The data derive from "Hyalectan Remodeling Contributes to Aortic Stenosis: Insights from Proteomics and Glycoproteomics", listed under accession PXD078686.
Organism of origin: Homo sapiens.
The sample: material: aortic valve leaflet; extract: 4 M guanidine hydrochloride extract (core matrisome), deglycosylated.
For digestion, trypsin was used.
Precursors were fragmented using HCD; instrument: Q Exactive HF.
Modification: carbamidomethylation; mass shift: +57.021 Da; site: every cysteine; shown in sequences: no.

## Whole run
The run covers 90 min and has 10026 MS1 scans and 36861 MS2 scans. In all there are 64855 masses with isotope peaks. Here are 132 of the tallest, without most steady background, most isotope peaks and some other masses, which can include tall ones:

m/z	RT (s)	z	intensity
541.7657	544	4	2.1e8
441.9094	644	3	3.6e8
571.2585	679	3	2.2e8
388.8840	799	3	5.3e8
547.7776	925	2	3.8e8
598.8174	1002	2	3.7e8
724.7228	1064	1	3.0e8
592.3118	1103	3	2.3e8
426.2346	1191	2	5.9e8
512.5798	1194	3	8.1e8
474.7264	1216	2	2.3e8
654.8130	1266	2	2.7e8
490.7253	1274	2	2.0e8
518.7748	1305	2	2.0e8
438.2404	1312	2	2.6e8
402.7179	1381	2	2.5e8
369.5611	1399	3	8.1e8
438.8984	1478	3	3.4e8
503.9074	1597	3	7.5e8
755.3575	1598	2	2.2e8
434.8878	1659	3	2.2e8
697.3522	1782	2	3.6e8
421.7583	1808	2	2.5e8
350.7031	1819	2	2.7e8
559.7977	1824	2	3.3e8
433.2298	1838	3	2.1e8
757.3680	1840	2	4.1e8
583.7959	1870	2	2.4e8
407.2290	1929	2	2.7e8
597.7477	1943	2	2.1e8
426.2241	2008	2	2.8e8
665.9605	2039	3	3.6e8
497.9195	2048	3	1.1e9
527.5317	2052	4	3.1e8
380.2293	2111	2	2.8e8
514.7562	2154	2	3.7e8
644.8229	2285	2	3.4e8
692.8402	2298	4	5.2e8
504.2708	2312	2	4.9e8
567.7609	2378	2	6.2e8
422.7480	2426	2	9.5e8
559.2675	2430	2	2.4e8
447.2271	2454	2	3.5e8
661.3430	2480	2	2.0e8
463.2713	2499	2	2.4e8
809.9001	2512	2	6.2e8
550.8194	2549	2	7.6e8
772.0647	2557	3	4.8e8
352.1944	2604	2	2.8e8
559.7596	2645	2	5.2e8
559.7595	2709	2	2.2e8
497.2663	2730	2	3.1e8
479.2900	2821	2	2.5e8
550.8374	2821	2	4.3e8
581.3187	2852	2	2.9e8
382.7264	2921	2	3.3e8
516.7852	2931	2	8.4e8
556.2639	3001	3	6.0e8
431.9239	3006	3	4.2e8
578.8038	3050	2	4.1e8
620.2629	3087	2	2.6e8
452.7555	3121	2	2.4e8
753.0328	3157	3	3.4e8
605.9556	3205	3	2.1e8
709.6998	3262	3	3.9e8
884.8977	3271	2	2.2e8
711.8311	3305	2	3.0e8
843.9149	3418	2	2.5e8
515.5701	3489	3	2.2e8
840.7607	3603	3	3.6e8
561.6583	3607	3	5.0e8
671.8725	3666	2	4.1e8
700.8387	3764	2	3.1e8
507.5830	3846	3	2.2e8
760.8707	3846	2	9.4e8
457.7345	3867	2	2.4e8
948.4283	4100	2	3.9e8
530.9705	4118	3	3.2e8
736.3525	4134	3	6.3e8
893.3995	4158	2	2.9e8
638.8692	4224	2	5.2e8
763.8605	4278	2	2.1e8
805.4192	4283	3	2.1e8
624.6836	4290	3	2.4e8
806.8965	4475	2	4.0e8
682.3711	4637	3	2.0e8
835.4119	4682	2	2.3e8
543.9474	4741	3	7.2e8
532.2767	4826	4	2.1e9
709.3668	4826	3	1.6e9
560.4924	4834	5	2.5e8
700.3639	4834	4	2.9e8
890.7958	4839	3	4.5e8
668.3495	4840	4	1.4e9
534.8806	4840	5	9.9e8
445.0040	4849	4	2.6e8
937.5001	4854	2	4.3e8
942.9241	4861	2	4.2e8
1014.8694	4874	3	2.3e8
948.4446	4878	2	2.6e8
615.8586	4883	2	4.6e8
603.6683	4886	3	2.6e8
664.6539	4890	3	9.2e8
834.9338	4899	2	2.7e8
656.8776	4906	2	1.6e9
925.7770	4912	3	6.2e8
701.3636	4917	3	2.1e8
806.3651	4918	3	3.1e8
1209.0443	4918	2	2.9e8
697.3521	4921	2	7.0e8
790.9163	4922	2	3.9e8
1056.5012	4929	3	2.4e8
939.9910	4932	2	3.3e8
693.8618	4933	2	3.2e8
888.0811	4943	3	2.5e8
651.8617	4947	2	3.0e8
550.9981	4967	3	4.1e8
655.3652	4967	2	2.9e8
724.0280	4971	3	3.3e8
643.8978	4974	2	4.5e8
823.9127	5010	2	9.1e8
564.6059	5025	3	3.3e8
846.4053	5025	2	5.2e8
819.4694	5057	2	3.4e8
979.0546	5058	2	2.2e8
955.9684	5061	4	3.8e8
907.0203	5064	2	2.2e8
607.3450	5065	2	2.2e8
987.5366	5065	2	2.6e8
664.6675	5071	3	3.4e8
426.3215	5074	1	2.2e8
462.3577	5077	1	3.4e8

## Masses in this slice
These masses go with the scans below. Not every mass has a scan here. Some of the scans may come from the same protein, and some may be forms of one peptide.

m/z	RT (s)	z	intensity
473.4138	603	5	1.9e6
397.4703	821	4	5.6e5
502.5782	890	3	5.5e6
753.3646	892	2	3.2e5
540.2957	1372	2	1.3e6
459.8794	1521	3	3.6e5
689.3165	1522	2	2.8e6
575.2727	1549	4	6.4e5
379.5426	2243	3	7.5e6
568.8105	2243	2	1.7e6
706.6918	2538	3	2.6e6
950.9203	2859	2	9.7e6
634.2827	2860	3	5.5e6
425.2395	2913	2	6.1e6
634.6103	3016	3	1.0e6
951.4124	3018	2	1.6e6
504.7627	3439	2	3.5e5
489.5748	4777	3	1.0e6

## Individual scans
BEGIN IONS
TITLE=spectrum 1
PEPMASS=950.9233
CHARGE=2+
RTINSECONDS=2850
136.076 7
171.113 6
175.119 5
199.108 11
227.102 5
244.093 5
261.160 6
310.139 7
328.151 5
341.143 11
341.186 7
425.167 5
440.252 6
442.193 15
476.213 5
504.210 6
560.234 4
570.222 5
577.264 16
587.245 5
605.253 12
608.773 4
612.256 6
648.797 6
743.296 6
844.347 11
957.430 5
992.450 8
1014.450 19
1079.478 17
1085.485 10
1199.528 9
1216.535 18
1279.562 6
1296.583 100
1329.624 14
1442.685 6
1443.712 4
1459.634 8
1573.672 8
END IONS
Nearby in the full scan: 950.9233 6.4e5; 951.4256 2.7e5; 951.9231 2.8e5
Identified fragments:
| m/z | ion |
|---|---|
| 1296.58 | y11 |
| 1014.45 | y8 |
| 577.26 | a5 |
| 442.19 | b4 |
| 605.25 | b5 |
| 341.14 | int. PEN |
| 199.11 | b2 |
| 844.35 | y6 |
| 1085.49 | y9 |
| 1199.53 | y10 |
| 1459.63 | y12 |
| 310.14 | b3-H2O |
| 136.08 | imm. Y |
| 1279.56 | y11-NH3 |
| 171.11 | a2 |
| 504.21 | int. PENY |
| 743.30 | y5 |
| 612.26 | y4 |
| 648.80 | y11^2 |
| 957.43 | y7 |
| 425.17 | b4-NH3 |
| 227.10 | int. PE |
| 175.12 | y1 |
| 244.09 | int. EN |
| 587.25 | b5-H2O |
| 328.15 | b3 |
Assignment: TPENYPNAGLTMNYCR
Match confidence: near certain
Close rivals: nothing close

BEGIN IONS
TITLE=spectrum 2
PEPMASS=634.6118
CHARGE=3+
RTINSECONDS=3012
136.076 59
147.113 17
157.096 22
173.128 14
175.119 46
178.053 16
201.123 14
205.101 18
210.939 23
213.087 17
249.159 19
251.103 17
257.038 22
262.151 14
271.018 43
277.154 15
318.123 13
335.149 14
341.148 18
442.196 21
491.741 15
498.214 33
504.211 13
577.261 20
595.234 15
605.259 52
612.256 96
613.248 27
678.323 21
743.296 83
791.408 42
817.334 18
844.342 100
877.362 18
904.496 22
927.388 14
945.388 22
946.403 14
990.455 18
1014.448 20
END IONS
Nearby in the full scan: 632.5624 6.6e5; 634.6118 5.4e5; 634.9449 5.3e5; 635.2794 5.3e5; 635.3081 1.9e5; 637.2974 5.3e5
Relative to scan 1, this peptide measures about 0.98 Da heavier. The peaks in common include that scan's b4, b5, y1, y4, y5, y6 and y8.
Identified fragments:
| m/z | ion |
|---|---|
| 844.34 | y6 |
| 612.26 | y4 |
| 743.30 | y5 |
| 136.08 | imm. Y |
| 605.26 | b5 |
| 175.12 | y1 |
| 498.21 | y3 |
| 945.39 | b9 |
| 442.20 | b4 |
| 1014.45 | y8 |
| 577.26 | a5 |
| 817.33 | b7 |
| 341.15 | int. PEN |
| 213.09 | int. PN[+0.9840] |
| 595.23 | y4-NH3 |
| 335.15 | y2 |
| 927.39 | b9-H2O |
| 504.21 | int. PENY |
| 318.12 | y2-NH3 |
Assignment: TPENYPN[+0.9840]AGLTMNYCR
Match confidence: very likely
Close rivals: nothing close

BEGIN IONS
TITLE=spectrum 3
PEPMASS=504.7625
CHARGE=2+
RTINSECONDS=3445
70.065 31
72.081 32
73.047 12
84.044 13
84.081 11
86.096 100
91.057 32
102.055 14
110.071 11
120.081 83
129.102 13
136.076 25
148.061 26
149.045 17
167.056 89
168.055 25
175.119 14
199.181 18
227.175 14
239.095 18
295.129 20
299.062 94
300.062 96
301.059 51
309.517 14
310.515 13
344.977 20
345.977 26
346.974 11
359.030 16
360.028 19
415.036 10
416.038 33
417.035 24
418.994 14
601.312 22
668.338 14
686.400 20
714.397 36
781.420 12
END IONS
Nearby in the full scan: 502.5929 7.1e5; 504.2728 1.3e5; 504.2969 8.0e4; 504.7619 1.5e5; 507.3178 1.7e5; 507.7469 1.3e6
Identified fragments:
| m/z | ion |
|---|---|
| 86.10 | imm. L/I |
| 120.08 | imm. F |
| 714.40 | b6 |
| 72.08 | imm. V |
| 148.06 | y1 |
| 601.31 | b5 |
| 295.13 | y2 |
| 686.40 | a6 |
| 102.06 | imm. E |
| 84.04 | imm. E-H2O |
Assignment: MRDVVLFE
Match confidence: toss-up
Close rivals: nothing close

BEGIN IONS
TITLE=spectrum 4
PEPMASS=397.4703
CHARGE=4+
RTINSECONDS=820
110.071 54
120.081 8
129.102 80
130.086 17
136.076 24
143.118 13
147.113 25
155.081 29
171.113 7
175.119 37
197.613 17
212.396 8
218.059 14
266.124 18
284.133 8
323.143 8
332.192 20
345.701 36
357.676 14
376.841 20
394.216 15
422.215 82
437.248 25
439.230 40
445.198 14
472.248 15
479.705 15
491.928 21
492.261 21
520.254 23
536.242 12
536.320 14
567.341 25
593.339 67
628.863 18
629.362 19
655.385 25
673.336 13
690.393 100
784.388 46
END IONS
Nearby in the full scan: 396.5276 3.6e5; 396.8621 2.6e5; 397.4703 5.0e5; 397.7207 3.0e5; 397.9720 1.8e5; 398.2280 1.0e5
Identified fragments:
| m/z | ion |
|---|---|
| 690.39 | y6 |
| 593.34 | y5 |
| 175.12 | y1 |
| 345.70 | y6^2 |
| 437.25 | y3 |
| 136.08 | imm. Y |
| 492.26 | y13^3 isotope |
| 491.93 | y13^3 |
| 629.36 | y11^2 isotope |
| 628.86 | y11^2 |
| 445.20 | int. GCAR |
| 536.32 | y4 |
| 143.12 | a2 |
| 171.11 | b2 |
Assignment: LGCARPNKPGVYVR
Match confidence: near certain
Close rivals: nothing close

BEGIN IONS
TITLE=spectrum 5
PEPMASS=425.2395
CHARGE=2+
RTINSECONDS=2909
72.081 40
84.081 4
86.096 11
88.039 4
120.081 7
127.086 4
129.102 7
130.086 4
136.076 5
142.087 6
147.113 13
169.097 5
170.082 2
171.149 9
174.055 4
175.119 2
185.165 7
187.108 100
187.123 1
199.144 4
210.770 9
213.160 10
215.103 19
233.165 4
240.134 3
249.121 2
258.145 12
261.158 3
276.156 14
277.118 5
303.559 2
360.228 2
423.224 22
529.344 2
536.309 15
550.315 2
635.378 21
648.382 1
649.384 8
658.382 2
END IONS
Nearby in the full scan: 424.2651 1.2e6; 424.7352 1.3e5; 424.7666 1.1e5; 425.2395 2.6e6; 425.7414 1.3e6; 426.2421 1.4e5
Identified fragments:
| m/z | ion |
|---|---|
| 187.11 | a2 |
| 72.08 | imm. V |
| 423.22 | y3 |
| 635.38 | y5 |
| 215.10 | b2 |
| 536.31 | y4 |
| 276.16 | y2 |
| 147.11 | y1 |
| 258.15 | y2-H2O |
| 86.10 | imm. L/I |
| 213.16 | int. VL |
| 171.15 | int. VV-CO |
| 129.10 | y1-H2O |
| 120.08 | imm. F |
| 185.17 | int. VL-CO |
| 277.12 | int. FE |
| 199.14 | int. VV |
| 84.08 | imm. K-NH3 |
| 88.04 | a1 |
| 130.09 | y1-NH3 |
| 233.17 | int. LF-CO |
| 261.16 | int. LF |
| 249.12 | int. FE-CO |
| 360.23 | int. VLF |
Assignment: DVVLFEK
Match confidence: near certain
Close rivals: nothing close

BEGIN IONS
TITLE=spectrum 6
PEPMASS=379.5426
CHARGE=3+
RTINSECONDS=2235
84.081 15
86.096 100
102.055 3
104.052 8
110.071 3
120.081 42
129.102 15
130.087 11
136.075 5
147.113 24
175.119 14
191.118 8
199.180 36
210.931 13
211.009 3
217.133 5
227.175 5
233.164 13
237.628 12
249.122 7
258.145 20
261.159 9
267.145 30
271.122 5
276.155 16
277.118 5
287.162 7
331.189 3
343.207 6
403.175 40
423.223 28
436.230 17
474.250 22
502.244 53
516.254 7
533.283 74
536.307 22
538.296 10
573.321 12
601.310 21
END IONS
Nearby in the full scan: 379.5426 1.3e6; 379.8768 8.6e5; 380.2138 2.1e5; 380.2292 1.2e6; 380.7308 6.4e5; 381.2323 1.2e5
Relative to scan 5, this peptide measures about 287.14 Da heavier. Shared peaks include that scan's y1, y2, y3 and y4. Moved by the same mass: that scan's b2 to 502.24 (b4 here).
Identified fragments:
| m/z | ion |
|---|---|
| 86.10 | imm. L/I |
| 502.24 | b4 |
| 120.08 | imm. F |
| 403.18 | b3 |
| 423.22 | y3 |
| 147.11 | y1 |
| 474.25 | a4 |
| 536.31 | y4 |
| 601.31 | b5 |
| 258.15 | y2-H2O |
| 276.16 | y2 |
| 129.10 | y1-H2O |
| 84.08 | imm. K-NH3 |
| 233.16 | int. LF-CO |
| 573.32 | a5 |
| 130.09 | y1-NH3 |
| 261.16 | int. LF |
| 104.05 | imm. M |
| 249.12 | int. FE-CO |
| 271.12 | b2-NH3 |
| 277.12 | int. FE |
| 102.06 | imm. E |
Assignment: MRDVVLFEK
Match confidence: near certain
Close rivals: nothing close

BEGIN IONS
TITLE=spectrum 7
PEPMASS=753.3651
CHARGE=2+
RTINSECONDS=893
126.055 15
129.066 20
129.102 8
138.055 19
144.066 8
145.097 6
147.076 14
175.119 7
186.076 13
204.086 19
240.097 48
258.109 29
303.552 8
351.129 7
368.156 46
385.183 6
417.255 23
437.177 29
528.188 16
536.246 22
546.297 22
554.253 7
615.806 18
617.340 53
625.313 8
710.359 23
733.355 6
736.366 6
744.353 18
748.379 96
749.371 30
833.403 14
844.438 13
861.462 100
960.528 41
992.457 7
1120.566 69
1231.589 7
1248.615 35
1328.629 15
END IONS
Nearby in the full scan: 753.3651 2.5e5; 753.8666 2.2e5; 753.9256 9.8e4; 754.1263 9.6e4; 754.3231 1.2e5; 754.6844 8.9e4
Identified fragments:
| m/z | ion |
|---|---|
| 861.46 | y7 |
| 748.38 | y6 |
| 1120.57 | y9 |
| 617.34 | y5 |
| 240.10 | b2-H2O |
| 368.16 | b3-H2O |
| 960.53 | y8 |
| 1248.62 | y10 |
| 258.11 | b2 |
| 417.26 | y3 |
| 546.30 | y4 |
| 744.35 | precursor-H2O^2 |
| 615.81 | y10-H2O^2 |
| 528.19 | b4-H2O |
| 844.44 | y7-NH3 |
| 129.10 | y1-H2O |
| 1231.59 | y10-NH3 |
Assignment: EQQCVIMAENRK
Match confidence: near certain
Close rivals: nothing close

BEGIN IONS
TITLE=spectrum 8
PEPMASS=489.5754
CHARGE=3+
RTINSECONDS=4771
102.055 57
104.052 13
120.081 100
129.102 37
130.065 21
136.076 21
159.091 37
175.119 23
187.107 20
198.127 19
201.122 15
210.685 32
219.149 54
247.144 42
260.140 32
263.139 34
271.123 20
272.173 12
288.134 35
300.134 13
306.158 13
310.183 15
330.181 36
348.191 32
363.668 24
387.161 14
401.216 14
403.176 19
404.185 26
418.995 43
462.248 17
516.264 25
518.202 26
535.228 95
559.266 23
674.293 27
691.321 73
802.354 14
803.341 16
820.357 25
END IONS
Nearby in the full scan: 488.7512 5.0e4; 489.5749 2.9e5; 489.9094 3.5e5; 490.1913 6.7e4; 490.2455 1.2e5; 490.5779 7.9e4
Identified fragments:
| m/z | ion |
|---|---|
| 120.08 | imm. F |
| 535.23 | y4 |
| 691.32 | y6 |
| 102.06 | imm. E |
| 219.15 | a2 |
| 247.14 | b2 |
| 159.09 | imm. W |
| 330.18 | b3-H2O |
| 288.13 | int. TW |
| 260.14 | int. TW-CO |
| 348.19 | b3 |
| 674.29 | y6-NH3 |
| 404.19 | y3 |
| 518.20 | y4-NH3 |
| 516.26 | b4-H2O |
| 820.36 | y7 |
| 403.18 | int. MRN[+0.9840] |
| 803.34 | y7-NH3 |
| 201.12 | int. VT |
| 387.16 | y3-NH3 |
| 802.35 | y7-H2O |
| 401.22 | int. TWI |
| 104.05 | imm. M |
Assignment: FVTWIEGVMRN[+0.9840]N
Match confidence: very likely
Close rivals: FVTWIEGVMRNN[+0.9840], long shot

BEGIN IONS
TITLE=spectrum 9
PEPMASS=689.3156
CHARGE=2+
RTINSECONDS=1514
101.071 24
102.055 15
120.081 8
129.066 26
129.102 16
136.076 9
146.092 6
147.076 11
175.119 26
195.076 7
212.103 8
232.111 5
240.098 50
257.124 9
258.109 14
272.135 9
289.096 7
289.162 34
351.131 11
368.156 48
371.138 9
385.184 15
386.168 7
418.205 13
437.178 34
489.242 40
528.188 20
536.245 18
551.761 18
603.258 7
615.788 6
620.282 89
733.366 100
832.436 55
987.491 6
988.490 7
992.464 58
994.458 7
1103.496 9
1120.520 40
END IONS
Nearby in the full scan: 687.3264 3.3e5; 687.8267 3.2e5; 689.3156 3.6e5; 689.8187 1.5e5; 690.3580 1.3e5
Compared with scan 7, the neutral mass is about 128.10 Da lighter. Shared peaks include that scan's b2. Shifted by that mass: that scan's y3 to 289.16 (y2 here), y4 to 418.21 (y3 here), y5 to 489.24 (y4 here), y6 to 620.28 (y5 here), y7 to 733.37 (y6 here).
Identified fragments:
| m/z | ion |
|---|---|
| 733.37 | y6 |
| 620.28 | y5 |
| 992.46 | y8 |
| 832.44 | y7 |
| 240.10 | b2-H2O |
| 368.16 | b3-H2O |
| 1120.52 | y9 |
| 489.24 | y4 |
| 289.16 | y2 |
| 175.12 | y1 |
| 101.07 | imm. Q |
| 528.19 | b4-H2O |
| 551.76 | y9-H2O^2 |
| 102.06 | a1 |
| 258.11 | b2 |
| 418.21 | y3 |
| 257.12 | int. QQ |
| 272.14 | y2-NH3 |
| 1103.50 | y9-NH3 |
| 386.17 | b3 |
| 289.10 | int. QC |
| 603.26 | y5-NH3 |
| 615.79 | y10-H2O^2 |
Assignment: EQQCVIMAENR
Match confidence: near certain
Close rivals: nothing close

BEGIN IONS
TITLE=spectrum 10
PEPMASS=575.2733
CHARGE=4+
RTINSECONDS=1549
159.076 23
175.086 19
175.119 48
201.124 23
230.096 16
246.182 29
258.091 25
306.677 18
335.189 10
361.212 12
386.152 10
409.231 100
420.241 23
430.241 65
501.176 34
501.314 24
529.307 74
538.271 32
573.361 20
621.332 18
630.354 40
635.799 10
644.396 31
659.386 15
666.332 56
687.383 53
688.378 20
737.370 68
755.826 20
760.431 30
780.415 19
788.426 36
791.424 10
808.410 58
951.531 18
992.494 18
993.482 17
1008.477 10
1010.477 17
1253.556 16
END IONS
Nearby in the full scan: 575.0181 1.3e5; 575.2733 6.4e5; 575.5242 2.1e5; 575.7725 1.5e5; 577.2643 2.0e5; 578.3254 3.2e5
Identified fragments:
| m/z | ion |
|---|---|
| 409.23 | y3 |
| 529.31 | b5 |
| 737.37 | y6 |
| 430.24 | b4 |
| 808.41 | y7 |
| 666.33 | y5 |
| 687.38 | b7 |
| 175.12 | y1 |
| 630.35 | b6 |
| 788.43 | b8 |
| 501.18 | int. PCQD |
| 538.27 | y4 |
| 760.43 | a8 |
| 258.09 | int. PC |
| 501.31 | a5 |
| 159.08 | int. TG |
| 201.12 | int. TV |
| 755.83 | y12^2 |
| 306.68 | b6-H2O^2 |
| 1010.48 | y8 |
| 230.10 | int. PC-CO |
| 1253.56 | y10 |
| 659.39 | a7 |
| 635.80 | b12-H2O^2 |
| 386.15 | int. PCQ |
| 335.19 | b7-H2O^2 |
Assignment: RATTVTGTPCQDW[+15.9949]AAQEPHR
Match confidence: very likely
Close rivals: RATTVTGTP[+15.9949]CQDWAAQEPHR, long shot

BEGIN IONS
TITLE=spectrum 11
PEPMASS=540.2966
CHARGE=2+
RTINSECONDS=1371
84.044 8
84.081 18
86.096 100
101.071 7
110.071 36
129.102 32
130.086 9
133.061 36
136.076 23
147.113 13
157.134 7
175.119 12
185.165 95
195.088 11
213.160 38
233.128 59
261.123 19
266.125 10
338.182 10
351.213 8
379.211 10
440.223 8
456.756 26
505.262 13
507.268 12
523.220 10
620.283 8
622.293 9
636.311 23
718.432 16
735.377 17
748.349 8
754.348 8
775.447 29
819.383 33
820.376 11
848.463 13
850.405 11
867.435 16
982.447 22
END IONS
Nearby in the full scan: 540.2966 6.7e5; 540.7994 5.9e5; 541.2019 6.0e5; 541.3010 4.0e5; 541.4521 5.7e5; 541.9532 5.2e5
Identified fragments:
| m/z | ion |
|---|---|
| 86.10 | imm. L/I |
| 185.17 | a2 |
| 213.16 | b2 |
| 133.06 | y1 |
| 110.07 | imm. H |
| 867.44 | y8 |
| 848.46 | b8 |
| 850.41 | y8-NH3 |
| 266.13 | int. HQ |
| 379.21 | int. LGAH |
| 84.04 | imm. E-H2O |
| 754.35 | y7 |
| 101.07 | imm. Q |
Assignment: VILGAHQEVN
Match confidence: likely
Close rivals: nothing close

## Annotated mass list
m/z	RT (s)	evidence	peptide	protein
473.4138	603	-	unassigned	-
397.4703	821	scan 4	LGCARPNKPGVYVR	PLG
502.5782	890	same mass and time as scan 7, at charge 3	EQQCVIMAENRK	PLG (or a close relative)
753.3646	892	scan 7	EQQCVIMAENRK	PLG (or a close relative)
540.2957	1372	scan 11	VILGAHQEVN (uncertain)	PLG (or a close relative), if the peptide is right
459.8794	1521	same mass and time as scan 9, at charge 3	EQQCVIMAENR	PLG (or a close relative)
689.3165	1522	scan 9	EQQCVIMAENR	PLG (or a close relative)
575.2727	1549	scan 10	RATTVTGTPCQDW[+15.9949]AAQEPHR (site uncertain)	PLG
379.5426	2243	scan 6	MRDVVLFEK	PLG (or a close relative)
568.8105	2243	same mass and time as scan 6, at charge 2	MRDVVLFEK	PLG (or a close relative)
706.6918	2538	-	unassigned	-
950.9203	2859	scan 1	TPENYPNAGLTMNYCR	PLG
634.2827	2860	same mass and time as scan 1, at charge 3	TPENYPNAGLTMNYCR	PLG
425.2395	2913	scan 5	DVVLFEK	PLG (or a close relative)
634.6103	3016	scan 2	TPENYPN[+0.9840]AGLTMNYCR	PLG
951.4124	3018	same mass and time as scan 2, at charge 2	TPENYPN[+0.9840]AGLTMNYCR	PLG
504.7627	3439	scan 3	MRDVVLFE (only a guess)	PLG (or a close relative), if the peptide is right
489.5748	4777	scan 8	FVTWIEGVMRN[+0.9840]N (site uncertain)	PLG

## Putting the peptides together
- Scans 1, 2, 4, 5, 6, 7, 8, 9 and 10: 8 peptides of Plasminogen (PLG, P00747). These scans cover residues 70-81, 88-96, 412-427, 493-512, 782-795 and 799-810 of its 810 residues. 4 of the peptides could also come from a close relative. Scans 3 and 11 may belong here too.